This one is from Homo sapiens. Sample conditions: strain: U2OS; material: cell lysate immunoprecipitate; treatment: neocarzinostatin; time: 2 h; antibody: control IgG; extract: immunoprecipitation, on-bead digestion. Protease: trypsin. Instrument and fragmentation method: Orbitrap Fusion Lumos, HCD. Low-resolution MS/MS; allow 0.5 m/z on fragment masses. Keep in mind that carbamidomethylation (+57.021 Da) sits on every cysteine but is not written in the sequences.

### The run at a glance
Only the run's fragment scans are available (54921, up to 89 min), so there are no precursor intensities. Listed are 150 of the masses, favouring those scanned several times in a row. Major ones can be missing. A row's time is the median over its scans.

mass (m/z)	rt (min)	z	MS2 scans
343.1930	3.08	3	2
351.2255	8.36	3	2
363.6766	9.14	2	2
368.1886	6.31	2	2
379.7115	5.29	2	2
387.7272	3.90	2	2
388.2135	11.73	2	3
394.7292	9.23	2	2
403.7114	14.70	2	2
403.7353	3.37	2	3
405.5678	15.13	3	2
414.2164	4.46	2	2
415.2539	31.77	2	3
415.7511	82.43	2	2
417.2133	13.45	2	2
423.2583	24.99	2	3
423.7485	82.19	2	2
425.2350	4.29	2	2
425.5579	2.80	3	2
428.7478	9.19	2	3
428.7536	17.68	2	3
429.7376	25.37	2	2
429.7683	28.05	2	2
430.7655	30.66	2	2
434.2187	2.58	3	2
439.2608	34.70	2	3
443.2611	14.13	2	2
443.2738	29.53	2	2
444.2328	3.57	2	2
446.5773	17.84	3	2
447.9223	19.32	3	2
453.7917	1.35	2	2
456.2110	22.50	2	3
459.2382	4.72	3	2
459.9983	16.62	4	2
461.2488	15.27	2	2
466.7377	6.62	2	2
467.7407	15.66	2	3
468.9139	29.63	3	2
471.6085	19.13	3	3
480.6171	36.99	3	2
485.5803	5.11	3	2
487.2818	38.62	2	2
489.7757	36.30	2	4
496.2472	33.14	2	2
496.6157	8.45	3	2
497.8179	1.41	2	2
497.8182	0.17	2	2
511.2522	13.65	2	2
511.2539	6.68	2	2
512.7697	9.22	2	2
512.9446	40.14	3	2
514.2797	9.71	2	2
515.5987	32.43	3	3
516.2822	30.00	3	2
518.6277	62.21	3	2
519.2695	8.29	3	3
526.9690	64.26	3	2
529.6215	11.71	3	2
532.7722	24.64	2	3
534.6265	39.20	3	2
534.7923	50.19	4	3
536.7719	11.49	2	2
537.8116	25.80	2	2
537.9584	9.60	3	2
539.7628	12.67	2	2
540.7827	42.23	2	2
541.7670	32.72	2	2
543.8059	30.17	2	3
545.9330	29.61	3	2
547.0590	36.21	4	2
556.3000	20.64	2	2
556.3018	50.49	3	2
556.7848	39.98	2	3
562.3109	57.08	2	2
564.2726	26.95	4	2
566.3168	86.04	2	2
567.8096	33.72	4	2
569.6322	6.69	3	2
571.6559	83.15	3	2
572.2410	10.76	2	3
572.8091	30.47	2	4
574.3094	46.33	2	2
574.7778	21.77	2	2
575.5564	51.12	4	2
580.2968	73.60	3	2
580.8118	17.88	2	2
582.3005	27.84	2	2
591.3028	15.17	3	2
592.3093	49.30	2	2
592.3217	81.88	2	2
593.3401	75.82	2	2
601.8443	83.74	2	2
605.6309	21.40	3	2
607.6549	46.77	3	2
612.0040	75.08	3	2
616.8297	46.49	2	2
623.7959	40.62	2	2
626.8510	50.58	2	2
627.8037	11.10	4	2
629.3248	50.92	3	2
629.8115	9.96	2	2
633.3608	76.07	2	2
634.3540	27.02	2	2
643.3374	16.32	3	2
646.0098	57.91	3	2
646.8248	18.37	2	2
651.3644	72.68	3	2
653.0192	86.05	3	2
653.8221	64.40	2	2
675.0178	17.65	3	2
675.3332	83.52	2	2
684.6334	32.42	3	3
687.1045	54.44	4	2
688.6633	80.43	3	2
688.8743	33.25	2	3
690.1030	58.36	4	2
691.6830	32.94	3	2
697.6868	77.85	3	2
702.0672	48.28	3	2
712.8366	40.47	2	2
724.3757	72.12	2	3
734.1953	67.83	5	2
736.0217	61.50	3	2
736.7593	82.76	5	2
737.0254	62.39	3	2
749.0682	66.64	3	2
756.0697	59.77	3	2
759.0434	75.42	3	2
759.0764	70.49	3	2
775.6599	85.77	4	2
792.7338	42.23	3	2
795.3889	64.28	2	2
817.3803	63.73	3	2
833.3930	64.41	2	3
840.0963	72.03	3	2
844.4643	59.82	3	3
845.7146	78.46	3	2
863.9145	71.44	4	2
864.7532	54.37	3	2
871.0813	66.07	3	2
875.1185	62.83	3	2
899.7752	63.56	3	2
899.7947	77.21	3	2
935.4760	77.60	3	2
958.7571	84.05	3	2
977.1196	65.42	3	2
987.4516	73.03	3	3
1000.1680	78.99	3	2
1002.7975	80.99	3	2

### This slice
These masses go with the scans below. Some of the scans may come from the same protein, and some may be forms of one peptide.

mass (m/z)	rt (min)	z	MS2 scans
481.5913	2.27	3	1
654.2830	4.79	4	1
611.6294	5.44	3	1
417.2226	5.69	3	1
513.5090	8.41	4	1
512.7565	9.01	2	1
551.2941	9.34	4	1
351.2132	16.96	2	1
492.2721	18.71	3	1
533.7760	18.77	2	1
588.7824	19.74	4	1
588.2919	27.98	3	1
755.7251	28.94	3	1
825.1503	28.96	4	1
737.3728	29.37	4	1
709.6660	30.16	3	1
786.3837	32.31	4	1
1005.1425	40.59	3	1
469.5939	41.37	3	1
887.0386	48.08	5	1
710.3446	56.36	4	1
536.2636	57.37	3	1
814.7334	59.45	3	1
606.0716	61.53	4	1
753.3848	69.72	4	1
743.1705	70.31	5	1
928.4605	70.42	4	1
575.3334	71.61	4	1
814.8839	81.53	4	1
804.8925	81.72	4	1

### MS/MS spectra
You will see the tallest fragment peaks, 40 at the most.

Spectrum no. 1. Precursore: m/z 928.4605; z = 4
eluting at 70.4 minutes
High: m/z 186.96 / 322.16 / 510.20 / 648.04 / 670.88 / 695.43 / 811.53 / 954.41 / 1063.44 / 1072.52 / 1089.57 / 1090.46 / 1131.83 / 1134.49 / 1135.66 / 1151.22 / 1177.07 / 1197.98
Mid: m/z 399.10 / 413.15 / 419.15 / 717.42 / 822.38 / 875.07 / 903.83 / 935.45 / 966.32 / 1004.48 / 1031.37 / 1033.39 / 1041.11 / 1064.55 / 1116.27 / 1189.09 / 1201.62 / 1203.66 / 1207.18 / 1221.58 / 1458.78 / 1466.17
Annotation: 322.16 = y2 | 1063.44 = y9 | 1089.57 = y28+++ | 1135.66 = y19++ | 1134.49 = y10 | 966.32 = b16++ | 1064.55 = y9 isotope
Peptide matches:
1. EEDAEKAVIDLNNRWFNGQPIHAELSPVTDFR (0.60)
From: Splicing factor U2AF 35 kDa subunit (U2AF1, Q01081), if the peptide is right

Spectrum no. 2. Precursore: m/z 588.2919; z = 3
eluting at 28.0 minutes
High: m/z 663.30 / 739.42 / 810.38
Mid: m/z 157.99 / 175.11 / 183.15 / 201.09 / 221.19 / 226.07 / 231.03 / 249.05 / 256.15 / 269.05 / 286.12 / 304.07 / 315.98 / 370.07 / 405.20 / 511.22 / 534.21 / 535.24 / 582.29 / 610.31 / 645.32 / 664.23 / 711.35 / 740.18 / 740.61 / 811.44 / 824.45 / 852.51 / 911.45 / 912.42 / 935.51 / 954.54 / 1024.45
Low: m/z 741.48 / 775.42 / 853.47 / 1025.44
Annotation: 739.42 = y12++ or b6 | 663.30 = y5 | 810.38 = y6 | 175.11 = y1 | 534.21 = y4 | 911.45 = y7 | 511.22 = b4 | 852.51 = b7 | 405.20 = y3 | 610.31 = b5 | 711.35 = a6 | 645.32 = y5-H2O | 269.05 = b2-NH3 | 912.42 = y7 isotope | 286.12 = b2 | 811.44 = y6 isotope | 304.07 = y2 | 935.51 = b8-H2O | 664.23 = y5 isotope | 535.24 = y4 isotope | 256.15 = b4++ | 1024.45 = y8 | 853.47 = b7 isotope
Peptide matches:
1. ERPQVELTFEETER (0.99)
From: Large ribosomal subunit protein mL40 (MRPL40, Q9NQ50)

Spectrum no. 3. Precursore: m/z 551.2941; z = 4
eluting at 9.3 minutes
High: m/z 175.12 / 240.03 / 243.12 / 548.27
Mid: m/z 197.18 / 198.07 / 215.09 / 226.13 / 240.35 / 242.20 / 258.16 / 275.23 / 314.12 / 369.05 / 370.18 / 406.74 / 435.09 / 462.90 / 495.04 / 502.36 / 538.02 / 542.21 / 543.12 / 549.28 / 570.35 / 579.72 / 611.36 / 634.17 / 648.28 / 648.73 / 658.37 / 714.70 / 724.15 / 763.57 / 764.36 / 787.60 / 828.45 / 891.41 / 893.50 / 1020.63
Annotation: 548.27 = y4 | 175.12 = y1 | 891.41 = y7 | 764.36 = b13++ | 611.36 = y15+++ or b5-NH3 | 763.57 = y6 | 1020.63 = y8 | 435.09 = y3 | 242.20 = b2 | 549.28 = y4 isotope | 724.15 = y12++
Peptide matches:
1. KIEQEKNQALEQSKLMER (0.99)
From: CWF19-like protein 2 (CWF19L2, Q2TBE0)

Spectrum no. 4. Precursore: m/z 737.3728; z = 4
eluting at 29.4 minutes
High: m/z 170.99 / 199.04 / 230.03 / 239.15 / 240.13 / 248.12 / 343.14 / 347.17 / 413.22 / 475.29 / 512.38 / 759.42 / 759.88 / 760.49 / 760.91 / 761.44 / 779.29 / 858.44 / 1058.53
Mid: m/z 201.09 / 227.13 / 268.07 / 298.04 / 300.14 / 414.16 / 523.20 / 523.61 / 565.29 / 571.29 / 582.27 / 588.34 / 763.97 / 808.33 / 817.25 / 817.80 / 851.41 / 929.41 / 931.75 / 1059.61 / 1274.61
Annotation: 759.42 = y7 | 240.13 = b2-NH3 | 1058.53 = y10 | 347.17 = y3 | 858.44 = y8 | 248.12 = y2 | 475.29 = y4 | 759.88 = y15++ | 817.80 = y16++ | 929.41 = y9 | 300.14 = b5++ | 1059.61 = y10 isotope | 931.75 = y18++ | 588.34 = y5 | 571.29 = y5-NH3 or a5 | 851.41 = b8-NH3
Peptide matches:
1. QKPMNVGLSETQN(deam)GGMSQEAVGNIKVTK (0.70)
2. QKPMNVGLSETQNGGMSQ(deam)EAVGNIKVTK (0.10)
These differ only in where the modification sits.
From: ATP-dependent RNA helicase DDX18 (DDX18, Q9NVP1), if the peptide is right

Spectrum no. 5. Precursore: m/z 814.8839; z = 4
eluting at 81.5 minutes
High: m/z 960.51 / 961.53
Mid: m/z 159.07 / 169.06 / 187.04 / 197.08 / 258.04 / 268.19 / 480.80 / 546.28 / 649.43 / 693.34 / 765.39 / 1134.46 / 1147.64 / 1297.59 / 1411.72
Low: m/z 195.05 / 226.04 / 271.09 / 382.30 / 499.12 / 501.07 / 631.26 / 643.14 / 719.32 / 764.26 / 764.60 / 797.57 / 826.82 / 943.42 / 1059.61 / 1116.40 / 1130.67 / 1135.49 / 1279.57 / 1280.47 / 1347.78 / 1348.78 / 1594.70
Annotation: 960.51 = y8 | 961.53 = y8 isotope | 159.07 = imm. W | 480.80 = y8++ | 1297.59 = b10 | 693.34 = y5 | 649.43 = b10++ | 1134.46 = b9 | 546.28 = y4 | 1116.40 = b9-H2O | 1279.57 = b10-H2O | 943.42 = y8-NH3 | 1594.70 = b13 | 764.26 = y6 | 1135.49 = b9 isotope | 1347.78 = y12 | 1059.61 = y9
Peptide matches:
1. EEMTDDRAWYLIAWENSSVPVAFSHFR (0.90)
From: N-alpha-acetyltransferase 40 (NAA40, Q86UY6)

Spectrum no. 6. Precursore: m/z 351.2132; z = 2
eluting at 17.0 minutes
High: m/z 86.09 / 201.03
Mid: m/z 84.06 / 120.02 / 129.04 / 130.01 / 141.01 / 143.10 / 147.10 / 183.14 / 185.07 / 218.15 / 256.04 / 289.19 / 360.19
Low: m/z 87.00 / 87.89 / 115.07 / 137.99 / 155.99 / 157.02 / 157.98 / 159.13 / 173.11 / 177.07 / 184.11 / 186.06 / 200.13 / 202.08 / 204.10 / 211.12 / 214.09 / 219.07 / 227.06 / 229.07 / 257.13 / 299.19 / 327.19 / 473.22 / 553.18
Annotation: 201.03 = a2 | 86.09 = imm. L/I | 147.10 = y1 | 218.15 = y2 | 129.04 = y1-H2O | 360.19 = y4 | 289.19 = y3 | 229.07 = b2 | 473.22 = y5 | 200.13 = y2-H2O | 211.12 = b2-H2O
Peptide matches:
1. DLLAAAK (0.90)
2. EAAILGK (0.05)
More than one sequence is compatible with the scan.

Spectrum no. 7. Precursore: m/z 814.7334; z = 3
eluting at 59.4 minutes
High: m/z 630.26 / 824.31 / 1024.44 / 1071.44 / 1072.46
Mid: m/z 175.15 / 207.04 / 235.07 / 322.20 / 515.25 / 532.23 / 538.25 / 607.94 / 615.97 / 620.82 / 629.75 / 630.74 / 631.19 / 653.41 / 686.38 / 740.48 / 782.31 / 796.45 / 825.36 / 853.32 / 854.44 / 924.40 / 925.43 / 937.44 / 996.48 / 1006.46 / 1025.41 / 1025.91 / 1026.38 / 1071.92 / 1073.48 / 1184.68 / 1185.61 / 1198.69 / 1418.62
Annotation: 1071.44 = y9 | 1024.44 = b8 | 824.31 = b6 | 630.26 = b10++ | 1006.46 = b8-H2O | 1184.68 = y10 | 853.32 = y7 | 1185.61 = y10 isotope | 1025.41 = b8 isotope | 924.40 = y8 | 175.15 = y1 | 538.25 = y4 | 532.23 = b4 | 854.44 = y7 isotope | 686.38 = b11++ | 937.44 = b7 | 740.48 = y6 | 620.82 = b10-H2O++ | 996.48 = a8 | 1418.62 = y12 | 825.36 = b6 isotope | 515.25 = b4-NH3
Peptide matches:
1. NRNFYELSPHIFALSDEAYR (0.99)
From: Unconventional myosin-Ib (MYO1B, O43795)

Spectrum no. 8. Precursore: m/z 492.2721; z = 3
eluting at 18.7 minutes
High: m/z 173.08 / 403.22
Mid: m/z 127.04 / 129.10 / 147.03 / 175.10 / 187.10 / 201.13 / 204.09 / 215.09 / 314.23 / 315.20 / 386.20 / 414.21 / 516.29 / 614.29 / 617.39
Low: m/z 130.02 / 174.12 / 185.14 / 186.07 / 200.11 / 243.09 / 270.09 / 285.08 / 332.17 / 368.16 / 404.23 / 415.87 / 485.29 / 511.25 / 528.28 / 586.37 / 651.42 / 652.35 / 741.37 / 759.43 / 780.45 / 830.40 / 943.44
Annotation: 403.22 = y4-H2O | 204.09 = y2 | 614.29 = b5 | 187.10 = y2-NH3 | 129.10 = y1-H2O | 516.29 = y5-H2O | 147.03 = y1 | 414.21 = b7++ | 586.37 = a5 | 186.07 = y2-H2O | 485.29 = a4 | 285.08 = b2 | 528.28 = b9++ | 404.23 = y4-H2O isotope
Peptide matches:
1. KRDITVLDLGCGK (0.85)
2. KNQLISFQNGTPK (0.10)
More than one sequence is compatible with the scan.

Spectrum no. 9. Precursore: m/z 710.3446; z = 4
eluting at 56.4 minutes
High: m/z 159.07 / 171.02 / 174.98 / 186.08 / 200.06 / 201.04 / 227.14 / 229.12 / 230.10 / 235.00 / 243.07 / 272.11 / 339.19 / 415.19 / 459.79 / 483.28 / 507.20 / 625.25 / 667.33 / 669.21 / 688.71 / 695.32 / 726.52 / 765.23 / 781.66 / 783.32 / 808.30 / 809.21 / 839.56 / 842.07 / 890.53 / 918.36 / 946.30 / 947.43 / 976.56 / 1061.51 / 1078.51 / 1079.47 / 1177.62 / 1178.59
Annotation: 808.30 = y7 | 235.00 = a2 | 783.32 = b6 | 507.20 = y4 | 1078.51 = y10 | 459.79 = y13+++ | 174.98 = y1 | 946.30 = b7 or y18++ | 1079.47 = y10 isotope | 669.21 = b5 | 1177.62 = y11 | 809.21 = y7 isotope | 688.71 = y13++ | 839.56 = b23+++ | 765.23 = b6-H2O
Peptide matches:
1. DFSRYNYLSLDSAKVNGVDDAANFR selected as M+1 (0.85)
From: Unconventional myosin-Ib (MYO1B, O43795)

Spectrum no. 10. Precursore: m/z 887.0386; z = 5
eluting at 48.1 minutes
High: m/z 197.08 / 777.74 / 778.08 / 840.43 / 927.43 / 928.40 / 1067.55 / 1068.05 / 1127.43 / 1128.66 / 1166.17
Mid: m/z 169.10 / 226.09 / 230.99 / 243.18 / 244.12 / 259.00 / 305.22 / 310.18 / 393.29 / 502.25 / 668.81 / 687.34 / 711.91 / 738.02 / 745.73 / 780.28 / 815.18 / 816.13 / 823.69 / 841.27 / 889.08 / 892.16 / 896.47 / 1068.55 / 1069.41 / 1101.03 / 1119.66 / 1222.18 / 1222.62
Annotation: 840.43 = y8 | 927.43 = y9 | 1067.55 = b19++ | 777.74 = b21+++ | 1127.43 = y11 | 928.40 = y9 isotope | 305.22 = y3 | 892.16 = b24+++ | 1222.18 = b22++ | 226.09 = b2-NH3 | 815.18 = y15++ or b22+++ | 841.27 = y8 isotope | 243.18 = b2
Peptide matches:
1. NKGNVQNIHKEDKPLSLSMPVITEEEENESLSGTEFTASK selected as M+1 (0.75)
From: snRNA-activating protein complex subunit 1 (SNAPC1, Q16533), if the peptide is right

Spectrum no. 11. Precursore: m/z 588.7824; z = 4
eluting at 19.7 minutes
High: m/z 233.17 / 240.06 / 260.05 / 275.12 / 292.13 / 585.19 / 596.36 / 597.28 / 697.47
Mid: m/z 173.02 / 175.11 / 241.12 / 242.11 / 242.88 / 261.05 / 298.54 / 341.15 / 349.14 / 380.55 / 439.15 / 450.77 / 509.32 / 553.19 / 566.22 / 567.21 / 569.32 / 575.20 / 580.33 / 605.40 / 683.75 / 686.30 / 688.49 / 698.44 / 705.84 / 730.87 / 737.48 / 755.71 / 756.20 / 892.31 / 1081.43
Annotation: 596.36 = y5 | 275.12 = y2 | 697.47 = y6 | 260.05 = b4++ | 233.17 = a2 | 1081.43 = b9 | 349.14 = y6++ | 686.30 = b6-H2O | 605.40 = b10++ | 698.44 = y6 isotope | 575.20 = b5 | 509.32 = y4
Peptide matches:
1. EMEKGEFDDKEAFVTSAYKK (0.90)
From: Nuclear speckle splicing regulatory protein 1 (NSRP1, Q9H0G5)

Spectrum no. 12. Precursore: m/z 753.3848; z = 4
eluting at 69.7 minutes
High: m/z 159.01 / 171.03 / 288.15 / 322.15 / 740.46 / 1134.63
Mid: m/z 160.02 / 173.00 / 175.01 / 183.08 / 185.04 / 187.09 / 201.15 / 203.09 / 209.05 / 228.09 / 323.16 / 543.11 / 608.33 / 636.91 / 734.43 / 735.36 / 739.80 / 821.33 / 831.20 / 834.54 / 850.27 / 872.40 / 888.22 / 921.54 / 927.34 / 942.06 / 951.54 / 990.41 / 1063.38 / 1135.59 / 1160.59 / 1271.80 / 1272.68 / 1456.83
Annotation: 322.15 = y2 | 740.46 = b7 | 171.03 = b2 | 1134.63 = y10 | 159.01 = imm. W | 1063.38 = y9 | 608.33 = b6-H2O | 821.33 = y7 | 1135.59 = y10 isotope | 1271.80 = y11 | 734.43 = y6 | 175.01 = y1 | 1272.68 = y11 isotope
Peptide matches:
1. AVIDLNNRWFN(deam)GQPIHAELSPVTDFR (0.30)
2. AVIDLNNRWFNGQ(deam)PIHAELSPVTDFR (0.15)
3. AVIDLNN(deam)RWFNGQPIHAELSPVTDFR (0.10)
4. AVIDLN(deam)NRWFNGQPIHAELSPVTDFR (0.05)
These differ only in where the modification sits.
From: Splicing factor U2AF 35 kDa subunit (U2AF1, Q01081), if the peptide is right

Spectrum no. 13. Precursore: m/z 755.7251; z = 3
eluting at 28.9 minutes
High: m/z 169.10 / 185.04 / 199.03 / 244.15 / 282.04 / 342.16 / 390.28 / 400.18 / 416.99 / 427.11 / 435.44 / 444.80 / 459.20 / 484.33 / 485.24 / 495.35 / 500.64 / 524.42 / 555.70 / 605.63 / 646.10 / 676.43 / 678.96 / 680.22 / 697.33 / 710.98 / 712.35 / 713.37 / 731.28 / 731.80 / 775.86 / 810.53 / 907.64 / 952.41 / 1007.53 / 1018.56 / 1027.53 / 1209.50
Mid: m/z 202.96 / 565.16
Annotation: none made
Peptide matches: no reliable match

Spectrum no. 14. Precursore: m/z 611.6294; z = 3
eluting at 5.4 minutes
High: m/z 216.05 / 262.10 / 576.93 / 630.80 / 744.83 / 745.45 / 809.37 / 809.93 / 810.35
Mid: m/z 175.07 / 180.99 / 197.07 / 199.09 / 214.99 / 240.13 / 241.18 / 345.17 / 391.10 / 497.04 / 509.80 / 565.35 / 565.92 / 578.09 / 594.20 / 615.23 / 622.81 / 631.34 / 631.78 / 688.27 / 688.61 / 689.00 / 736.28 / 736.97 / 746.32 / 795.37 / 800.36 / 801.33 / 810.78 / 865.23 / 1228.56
Annotation: 809.37 = y13++ | 630.80 = y10++ | 262.10 = y2 | 216.05 = b2 | 744.83 = y12++ | 688.27 = y11++ | 345.17 = b3 | 800.36 = y13-H2O++ | 175.07 = y1 | 199.09 = b2-NH3 | 509.80 = y8++ | 497.04 = y12+++ | 391.10 = y3
Peptide matches:
1. SQELDNKNVREEESR (0.99)
From: TRAF3-interacting protein 1 (TRAF3IP1, Q8TDR0)

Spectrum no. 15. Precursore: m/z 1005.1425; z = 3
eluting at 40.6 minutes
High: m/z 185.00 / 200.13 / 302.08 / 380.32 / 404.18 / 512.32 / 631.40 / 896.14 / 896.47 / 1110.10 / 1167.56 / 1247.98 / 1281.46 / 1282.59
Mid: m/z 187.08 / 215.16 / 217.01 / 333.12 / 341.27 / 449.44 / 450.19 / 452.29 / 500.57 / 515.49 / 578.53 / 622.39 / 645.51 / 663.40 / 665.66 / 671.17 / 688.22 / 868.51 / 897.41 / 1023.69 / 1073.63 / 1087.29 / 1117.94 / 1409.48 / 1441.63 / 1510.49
Annotation: 1281.46 = y12 | 896.47 = y8 | 1167.56 = y11 or b22++ | 631.40 = b5 | 200.13 = a2 | 380.32 = b7++ | 450.19 = y4 | 1409.48 = y13 | 897.41 = y8 isotope | 688.22 = b6 or b13++ | 1510.49 = y14 | 1073.63 = b10
Peptide matches:
1. NLKFQGASNLTLSETQNGDVSEETMGSR (0.90)
From: ATP-dependent RNA helicase DDX18 (DDX18, Q9NVP1)

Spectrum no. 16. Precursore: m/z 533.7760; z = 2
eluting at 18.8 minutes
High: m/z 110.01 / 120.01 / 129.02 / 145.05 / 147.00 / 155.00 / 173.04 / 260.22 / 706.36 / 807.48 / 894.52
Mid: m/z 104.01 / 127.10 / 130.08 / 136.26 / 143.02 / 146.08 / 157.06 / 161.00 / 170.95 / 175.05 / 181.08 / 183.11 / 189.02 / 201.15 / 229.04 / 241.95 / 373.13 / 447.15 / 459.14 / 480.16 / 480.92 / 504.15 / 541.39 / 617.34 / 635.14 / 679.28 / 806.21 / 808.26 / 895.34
Annotation: 145.05 = a2 | 129.02 = y1-H2O | 147.00 = y1 | 173.04 = b2 | 260.22 = y2 or b3 | 807.48 = y7 | 155.00 = b2-H2O | 894.52 = y8 | 706.36 = y6 | 895.34 = y8 isotope | 104.01 = imm. M | 373.13 = y3 | 504.15 = y4
Peptide matches:
1. ATSTSDMLLK (0.99)
From: Pre-mRNA-splicing factor RBM22 (RBM22, Q9NW64)

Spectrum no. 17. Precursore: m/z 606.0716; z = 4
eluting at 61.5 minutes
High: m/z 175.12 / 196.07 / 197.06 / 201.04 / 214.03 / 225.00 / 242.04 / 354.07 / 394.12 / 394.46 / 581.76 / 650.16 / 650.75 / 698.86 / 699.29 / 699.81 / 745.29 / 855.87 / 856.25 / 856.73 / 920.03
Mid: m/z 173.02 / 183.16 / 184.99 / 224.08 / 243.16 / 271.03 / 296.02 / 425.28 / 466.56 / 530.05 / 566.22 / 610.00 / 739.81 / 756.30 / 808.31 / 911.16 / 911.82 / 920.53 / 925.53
Annotation: 699.29 = y12++ | 175.12 = y1 | 855.87 = y15++ | 581.76 = y10++ | 650.16 = y11++ | 214.03 = a2 or y2-H2O | 920.03 = y16++ | 242.04 = b2 | 756.30 = y13++
Peptide matches:
1. QLEVLQSINPHFLDGRDINGR (0.90)
From: G2/mitotic-specific cyclin-B2 (CCNB2, O95067)

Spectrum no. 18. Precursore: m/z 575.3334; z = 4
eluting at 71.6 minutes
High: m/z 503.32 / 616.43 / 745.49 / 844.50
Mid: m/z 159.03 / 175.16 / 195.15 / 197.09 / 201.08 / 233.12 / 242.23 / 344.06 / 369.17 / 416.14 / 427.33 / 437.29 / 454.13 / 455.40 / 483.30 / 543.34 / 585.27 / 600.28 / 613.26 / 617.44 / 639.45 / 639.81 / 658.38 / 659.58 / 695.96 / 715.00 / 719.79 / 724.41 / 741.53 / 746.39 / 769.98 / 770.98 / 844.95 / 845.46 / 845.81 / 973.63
Annotation: none made
Peptide matches: unidentified

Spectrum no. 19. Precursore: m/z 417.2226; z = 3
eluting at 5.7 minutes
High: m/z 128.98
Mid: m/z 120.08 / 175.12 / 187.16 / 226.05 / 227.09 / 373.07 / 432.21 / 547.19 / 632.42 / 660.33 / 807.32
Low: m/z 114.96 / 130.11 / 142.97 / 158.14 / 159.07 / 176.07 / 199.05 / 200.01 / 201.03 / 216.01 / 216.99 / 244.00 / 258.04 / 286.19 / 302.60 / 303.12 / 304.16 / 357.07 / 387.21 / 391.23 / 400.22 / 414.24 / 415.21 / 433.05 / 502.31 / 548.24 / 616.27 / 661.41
Annotation: 175.12 = y1 | 547.19 = y4 | 432.21 = y3 | 120.08 = imm. F | 660.33 = y5 | 807.32 = y6 | 415.21 = y3-NH3 or a4 | 286.19 = y2-H2O | 304.16 = y2 | 433.05 = y3 isotope | 414.24 = y3-H2O | 548.24 = y4 isotope | 200.01 = b2
Peptide matches:
1. AKDKFLDQER (0.99)
From: Nuclear speckle splicing regulatory protein 1 (NSRP1, Q9H0G5)

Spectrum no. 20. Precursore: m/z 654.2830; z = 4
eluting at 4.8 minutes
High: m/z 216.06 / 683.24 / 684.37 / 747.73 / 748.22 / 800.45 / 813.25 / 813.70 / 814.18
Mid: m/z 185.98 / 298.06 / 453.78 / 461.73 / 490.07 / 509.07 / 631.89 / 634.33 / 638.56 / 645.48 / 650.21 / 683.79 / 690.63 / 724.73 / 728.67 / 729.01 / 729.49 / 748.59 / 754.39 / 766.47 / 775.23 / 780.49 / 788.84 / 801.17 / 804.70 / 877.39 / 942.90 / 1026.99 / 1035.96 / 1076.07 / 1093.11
Annotation: 813.70 = y13++ | 748.22 = y12++ | 800.45 = y20+++ | 683.24 = y11++ | 216.06 = b2 | 754.39 = b14++ | 728.67 = y18+++ | 877.39 = y14++ | 1076.07 = b19++ | 690.63 = y17+++
Peptide matches:
1. SKTNDGEEKMEGNSQETERCER (0.99)
From: snRNA-activating protein complex subunit 1 (SNAPC1, Q16533)

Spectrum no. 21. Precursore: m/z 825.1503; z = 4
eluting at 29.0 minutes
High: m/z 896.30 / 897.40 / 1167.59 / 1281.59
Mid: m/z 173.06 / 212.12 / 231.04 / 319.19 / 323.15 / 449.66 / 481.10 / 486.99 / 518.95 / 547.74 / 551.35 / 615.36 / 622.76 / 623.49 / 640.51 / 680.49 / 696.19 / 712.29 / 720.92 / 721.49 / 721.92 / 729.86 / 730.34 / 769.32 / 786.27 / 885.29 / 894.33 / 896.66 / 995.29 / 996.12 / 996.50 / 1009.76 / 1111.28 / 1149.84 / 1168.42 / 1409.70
Compared with scan 15, the neutral mass is about 284.17 Da heavier. Recurring here: that scan's y8, y12 and y13.
Annotation: 896.30 = y8 | 1281.59 = y12 | 1167.59 = y11 | 729.86 = b13++ | 551.35 = y5 | 1409.70 = y13 | 486.99 = b8++ | 640.51 = b5 | 319.19 = y3 | 1168.42 = y11 isotope | 680.49 = y6 | 622.76 = b11++
Peptide matches:
1. QRNLKFQGASNLTLSETQNGDVSEETMGSR (0.90)
From: ATP-dependent RNA helicase DDX18 (DDX18, Q9NVP1)

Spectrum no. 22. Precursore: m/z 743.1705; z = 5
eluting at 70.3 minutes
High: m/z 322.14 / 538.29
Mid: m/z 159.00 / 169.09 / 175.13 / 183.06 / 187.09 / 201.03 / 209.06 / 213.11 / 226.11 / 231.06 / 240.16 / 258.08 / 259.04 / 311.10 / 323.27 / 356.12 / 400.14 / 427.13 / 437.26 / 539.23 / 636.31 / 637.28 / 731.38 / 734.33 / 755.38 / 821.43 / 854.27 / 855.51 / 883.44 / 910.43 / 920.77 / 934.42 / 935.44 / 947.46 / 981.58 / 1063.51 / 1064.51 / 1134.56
Annotation: 322.14 = y2 | 538.29 = y4 | 734.33 = y6 | 1134.56 = y10 | 755.38 = b7-H2O | 637.28 = y5 | 231.06 = a2 | 883.44 = b23+++ or b15-H2O++ | 1063.51 = y9 | 636.31 = y11++ | 427.13 = b4-H2O | 539.23 = y4 isotope | 159.00 = imm. W | 175.13 = y1 | 821.43 = y7 | 934.42 = y8 | 947.46 = y24+++ | 1064.51 = y9 isotope | 437.26 = y3 | 356.12 = b3-H2O
Peptide matches:
1. EEDAEKAVIDLNNRWFNGQPIHAELSPVTDFR selected as M+1 (0.85)
From: Splicing factor U2AF 35 kDa subunit (U2AF1, Q01081)

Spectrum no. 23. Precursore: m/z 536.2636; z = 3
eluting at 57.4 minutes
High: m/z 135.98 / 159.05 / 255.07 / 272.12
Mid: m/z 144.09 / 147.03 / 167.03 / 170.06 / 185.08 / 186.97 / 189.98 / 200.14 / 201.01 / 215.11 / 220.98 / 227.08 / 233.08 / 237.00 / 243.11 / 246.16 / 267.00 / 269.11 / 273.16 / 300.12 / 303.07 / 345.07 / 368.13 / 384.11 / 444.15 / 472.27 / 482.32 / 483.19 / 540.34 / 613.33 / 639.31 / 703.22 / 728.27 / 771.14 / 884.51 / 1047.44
Annotation: 159.05 = imm. W | 135.98 = imm. Y | 272.12 = a2 | 884.51 = y8 | 482.32 = y4 | 147.03 = y1 | 728.27 = y6 | 246.16 = y2 | 345.07 = y3 | 300.12 = b2 | 613.33 = y5 | 1047.44 = y9
Peptide matches:
1. WLEMYGVDMHVVK (0.99)
From: Band 4.1-like protein 5 (EPB41L5, Q9HCM4)

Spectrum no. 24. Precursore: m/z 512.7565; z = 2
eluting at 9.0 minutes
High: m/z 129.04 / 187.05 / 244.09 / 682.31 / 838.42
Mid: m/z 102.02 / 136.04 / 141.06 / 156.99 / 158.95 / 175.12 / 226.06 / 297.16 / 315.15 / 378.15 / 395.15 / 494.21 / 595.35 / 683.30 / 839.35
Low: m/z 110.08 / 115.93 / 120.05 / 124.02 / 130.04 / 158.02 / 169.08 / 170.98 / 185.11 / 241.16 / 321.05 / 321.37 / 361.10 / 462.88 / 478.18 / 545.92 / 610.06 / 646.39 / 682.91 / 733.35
Annotation: 682.31 = y6 | 187.05 = b2 | 244.09 = b3 | 838.42 = y8 | 158.95 = a2 | 395.15 = y3 | 136.04 = imm. Y | 595.35 = y5 | 175.12 = y1 | 839.35 = y8 isotope | 315.15 = a4 | 378.15 = y3-NH3 | 156.99 = y1-H2O | 226.06 = b3-H2O | 494.21 = y4 | 169.08 = b2-H2O | 321.05 = y2-NH3
Peptide matches:
1. GEGVSTVGYR (0.99)
From: Thyroid transcription factor 1-associated protein 26 (CCDC59, Q9P031)

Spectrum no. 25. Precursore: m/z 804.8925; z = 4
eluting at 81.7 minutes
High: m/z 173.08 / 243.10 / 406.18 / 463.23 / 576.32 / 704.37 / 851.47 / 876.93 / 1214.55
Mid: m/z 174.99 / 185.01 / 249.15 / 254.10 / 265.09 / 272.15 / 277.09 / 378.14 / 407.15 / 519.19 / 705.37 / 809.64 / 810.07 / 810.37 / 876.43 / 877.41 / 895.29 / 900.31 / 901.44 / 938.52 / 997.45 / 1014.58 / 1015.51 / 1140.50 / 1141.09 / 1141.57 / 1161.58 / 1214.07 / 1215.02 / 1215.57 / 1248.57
Annotation: 406.18 = y3 or b3 | 243.10 = b2 | 463.23 = y4 | 576.32 = y5 | 851.47 = y7 | 1214.55 = y20++ | 704.37 = y6 | 1014.58 = y8 | 810.07 = y20+++ | 997.45 = y16++ or y8-NH3 | 1015.51 = y8 isotope | 519.19 = b4 | 378.14 = a3 | 900.31 = y23+++ | 1248.57 = y10 | 1161.58 = y9 | 174.99 = y1 | 705.37 = y6 isotope | 876.43 = y22+++ | 1140.50 = y19++
Peptide matches:
1. (ac)-AEYLASIFGTEKDKVNCSFYFKIGACR (0.99)
From: Splicing factor U2AF 35 kDa subunit (U2AF1, Q01081)

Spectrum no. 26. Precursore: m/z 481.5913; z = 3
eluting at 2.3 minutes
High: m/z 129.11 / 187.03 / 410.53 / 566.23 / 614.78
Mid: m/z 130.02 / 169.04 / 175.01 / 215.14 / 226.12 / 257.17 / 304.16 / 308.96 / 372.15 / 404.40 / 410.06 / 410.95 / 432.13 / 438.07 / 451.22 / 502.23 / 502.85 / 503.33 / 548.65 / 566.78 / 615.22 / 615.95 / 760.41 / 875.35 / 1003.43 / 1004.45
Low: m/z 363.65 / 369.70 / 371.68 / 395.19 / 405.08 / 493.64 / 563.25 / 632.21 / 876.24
Annotation: 187.03 = a2 | 566.23 = y9++ | 410.53 = y10+++ | 614.78 = y10++ | 760.41 = y6 | 875.35 = y7 | 175.01 = y1 | 502.23 = y8++ | 432.13 = y3 | 1003.43 = y8 | 215.14 = b2 | 304.16 = y2 | 1004.45 = y8 isotope | 438.07 = y7++ | 876.24 = y7 isotope | 632.21 = y5
Peptide matches:
1. VDPKKDQEAKER (0.99)
From: Large ribosomal subunit protein mL40 (MRPL40, Q9NQ50)

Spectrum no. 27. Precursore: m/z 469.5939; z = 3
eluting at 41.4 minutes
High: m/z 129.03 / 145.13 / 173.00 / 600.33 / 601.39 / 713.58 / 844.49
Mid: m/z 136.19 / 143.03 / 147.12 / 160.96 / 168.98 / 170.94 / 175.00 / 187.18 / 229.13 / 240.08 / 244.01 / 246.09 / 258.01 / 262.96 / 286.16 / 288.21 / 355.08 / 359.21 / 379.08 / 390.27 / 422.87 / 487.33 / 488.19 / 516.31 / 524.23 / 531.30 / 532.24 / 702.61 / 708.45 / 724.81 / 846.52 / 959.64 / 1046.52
Relative to scan 16, the neutral mass is about 340.22 Da heavier. Shared peaks include that scan's b2. Shifted by that mass: scan 16's y1 to 487.33 (y4 here), y3 to 713.58 (y6 here), y4 to 844.49 (y7 here), y6 to 1046.52 (y9 here).
Annotation: 600.33 = y5 | 173.00 = b2 | 145.13 = a2 | 844.49 = y7 | 713.58 = y6 | 601.39 = y5 isotope | 175.00 = y1 | 422.87 = y7++ | 1046.52 = y9 | 487.33 = y4 | 246.09 = y2 | 359.21 = y3 | 524.23 = y9++ | 959.64 = y8 | 229.13 = y2-NH3
Peptide matches:
1. ATSTSDMLLKLAR (0.99)
From: Pre-mRNA-splicing factor RBM22 (RBM22, Q9NW64)

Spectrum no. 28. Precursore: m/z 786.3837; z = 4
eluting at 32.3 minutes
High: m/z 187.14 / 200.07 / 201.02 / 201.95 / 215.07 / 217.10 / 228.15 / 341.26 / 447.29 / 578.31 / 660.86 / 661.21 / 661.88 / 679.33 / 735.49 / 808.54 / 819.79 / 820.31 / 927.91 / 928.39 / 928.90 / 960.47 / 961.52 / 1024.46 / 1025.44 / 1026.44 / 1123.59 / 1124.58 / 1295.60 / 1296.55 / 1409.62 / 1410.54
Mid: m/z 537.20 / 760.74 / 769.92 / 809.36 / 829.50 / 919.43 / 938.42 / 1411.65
Annotation: 1024.46 = y9 | 679.33 = y6 | 200.07 = a2 | 447.29 = y4 | 1295.60 = y12 | 578.31 = y5 | 1123.59 = y10 | 1409.62 = y13 | 819.79 = y15++ | 808.54 = y7 | 927.91 = y17++ | 1296.55 = y12 isotope | 960.47 = b9 | 228.15 = b2 | 1124.58 = y10 isotope | 1410.54 = y13 isotope | 961.52 = b9 isotope | 809.36 = y7 isotope | 537.20 = b10++
Peptide matches:
1. NLKFQGASNLTLSETQNGDVSEETMGSRK selected as M+1 (0.85)
2. NLKFQGASNLTLSETQN(deam)GDVSEETMGSRK (0.05)
Deamidation and a 13C precursor both add about 1 Da.
From: ATP-dependent RNA helicase DDX18 (DDX18, Q9NVP1)

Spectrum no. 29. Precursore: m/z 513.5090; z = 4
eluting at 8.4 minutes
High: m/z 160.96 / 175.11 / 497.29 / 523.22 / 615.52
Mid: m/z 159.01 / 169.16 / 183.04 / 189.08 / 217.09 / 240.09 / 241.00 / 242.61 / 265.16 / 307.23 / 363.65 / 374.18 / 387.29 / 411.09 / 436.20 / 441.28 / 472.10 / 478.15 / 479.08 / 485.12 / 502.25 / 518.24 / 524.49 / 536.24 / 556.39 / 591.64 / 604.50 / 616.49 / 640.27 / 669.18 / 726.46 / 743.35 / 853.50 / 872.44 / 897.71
Annotation: 175.11 = y1 | 160.96 = a2 | 615.52 = y5 | 502.25 = y4 | 743.35 = y6 | 189.08 = b2 | 374.18 = y3 | 518.24 = y8++ | 726.46 = y6-NH3 | 616.49 = y5 isotope | 872.44 = y7
Peptide matches:
1. TSNQKAQEEYEQIQAKR (0.99)
From: Thyroid transcription factor 1-associated protein 26 (CCDC59, Q9P031)

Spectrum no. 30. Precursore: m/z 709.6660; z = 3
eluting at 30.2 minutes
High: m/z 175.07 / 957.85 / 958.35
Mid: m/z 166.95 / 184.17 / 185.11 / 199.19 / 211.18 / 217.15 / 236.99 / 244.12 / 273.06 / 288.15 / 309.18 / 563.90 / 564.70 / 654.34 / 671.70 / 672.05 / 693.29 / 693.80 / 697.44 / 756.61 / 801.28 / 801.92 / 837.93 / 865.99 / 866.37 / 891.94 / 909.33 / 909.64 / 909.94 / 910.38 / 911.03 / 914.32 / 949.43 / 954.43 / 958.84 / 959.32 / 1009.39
Annotation: 957.85 = y17++ | 175.07 = y1 | 563.90 = y9++ | 801.28 = y14++ | 184.17 = a2 | 865.99 = y15++ | 273.06 = y2-NH3 | 909.33 = y16++ | 671.70 = y18+++ or b13-H2O++ | 693.29 = y12++ | 309.18 = b3
Peptide matches:
1. NPPSESEGSDGRFLISYDR selected as M+1 (0.90)
From: Phosphatidylinositol 5-phosphate 4-kinase type-2 gamma (PIP4K2C, Q8TBX8)

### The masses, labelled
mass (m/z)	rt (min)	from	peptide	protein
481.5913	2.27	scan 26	VDPKKDQEAKER	MRPL40
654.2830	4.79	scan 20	SKTNDGEEKMEGNSQETERCER	SNAPC1
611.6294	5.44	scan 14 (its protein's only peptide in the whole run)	SQELDNKNVREEESR	TRAF3IP1 (rests on one peptide)
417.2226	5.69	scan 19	AKDKFLDQER	NSRP1
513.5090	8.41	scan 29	TSNQKAQEEYEQIQAKR	CCDC59
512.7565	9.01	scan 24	GEGVSTVGYR	CCDC59
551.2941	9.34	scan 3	KIEQEKNQALEQSKLMER	CWF19L2
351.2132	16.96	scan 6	DLLAAAK	-
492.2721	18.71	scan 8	KRDITVLDLGCGK	-
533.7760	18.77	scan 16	ATSTSDMLLK	RBM22
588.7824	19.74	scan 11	EMEKGEFDDKEAFVTSAYKK	NSRP1
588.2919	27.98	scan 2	ERPQVELTFEETER	MRPL40
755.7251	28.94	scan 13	no label	-
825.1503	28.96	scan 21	QRNLKFQGASNLTLSETQNGDVSEETMGSR	DDX18
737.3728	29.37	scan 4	QKPMNVGLSETQN(deam)GGMSQEAVGNIKVTK (uncertain)	DDX18, if the peptide is right
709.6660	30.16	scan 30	NPPSESEGSDGRFLISYDR selected as M+1	PIP4K2C
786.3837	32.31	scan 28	NLKFQGASNLTLSETQNGDVSEETMGSRK selected as M+1	DDX18
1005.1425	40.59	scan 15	NLKFQGASNLTLSETQNGDVSEETMGSR	DDX18
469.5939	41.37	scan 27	ATSTSDMLLKLAR	RBM22
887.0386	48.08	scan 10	NKGNVQNIHKEDKPLSLSMPVITEEEENESLSGTEFTASK selected as M+1 (uncertain)	SNAPC1, if the peptide is right
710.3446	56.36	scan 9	DFSRYNYLSLDSAKVNGVDDAANFR selected as M+1	MYO1B
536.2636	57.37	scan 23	WLEMYGVDMHVVK	EPB41L5
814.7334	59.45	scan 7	NRNFYELSPHIFALSDEAYR	MYO1B
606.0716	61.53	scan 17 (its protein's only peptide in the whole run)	QLEVLQSINPHFLDGRDINGR	CCNB2 (rests on one peptide)
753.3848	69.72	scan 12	AVIDLNNRWFN(deam)GQPIHAELSPVTDFR (only a guess)	U2AF1, if the peptide is right
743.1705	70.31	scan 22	EEDAEKAVIDLNNRWFNGQPIHAELSPVTDFR selected as M+1	U2AF1
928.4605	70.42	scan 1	EEDAEKAVIDLNNRWFNGQPIHAELSPVTDFR (uncertain)	U2AF1, if the peptide is right
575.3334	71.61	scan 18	no label	-
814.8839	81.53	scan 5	EEMTDDRAWYLIAWENSSVPVAFSHFR	NAA40
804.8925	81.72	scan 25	(ac)-AEYLASIFGTEKDKVNCSFYFKIGACR	U2AF1

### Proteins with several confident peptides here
- Scans 2 and 26: 2 peptides of Large ribosomal subunit protein mL40 (MRPL40, Q9NQ50). These scans cover residues 56-67 and 100-113 of its 206 residues.
- Scans 7 and 9: 2 peptides of Unconventional myosin-Ib (MYO1B, O43795). These scans cover residues 74-93 and 228-252 of its 1136 residues.
- Scans 11 and 19: 2 peptides of Nuclear speckle splicing regulatory protein 1 (NSRP1, Q9H0G5). These scans cover residues 131-150 and 462-471 of its 558 residues.
- Scans 15, 21 and 28: 3 peptides of ATP-dependent RNA helicase DDX18 (DDX18, Q9NVP1). These scans cover residues 22-52 of its 670 residues. Scan 4 may belong here too.
- Scans 16 and 27: 2 peptides of Pre-mRNA-splicing factor RBM22 (RBM22, Q9NW64). These scans cover residues 140-152 of its 420 residues.
- Scans 22 and 25: 2 peptides of Splicing factor U2AF 35 kDa subunit (U2AF1, Q01081). These scans cover residues 2-28 and 120-151 of its 240 residues. Scans 1 and 12 may belong here too.
- Scans 24 and 29: 2 peptides of Thyroid transcription factor 1-associated protein 26 (CCDC59, Q9P031). These scans cover residues 19-28 and 167-183 of its 241 residues.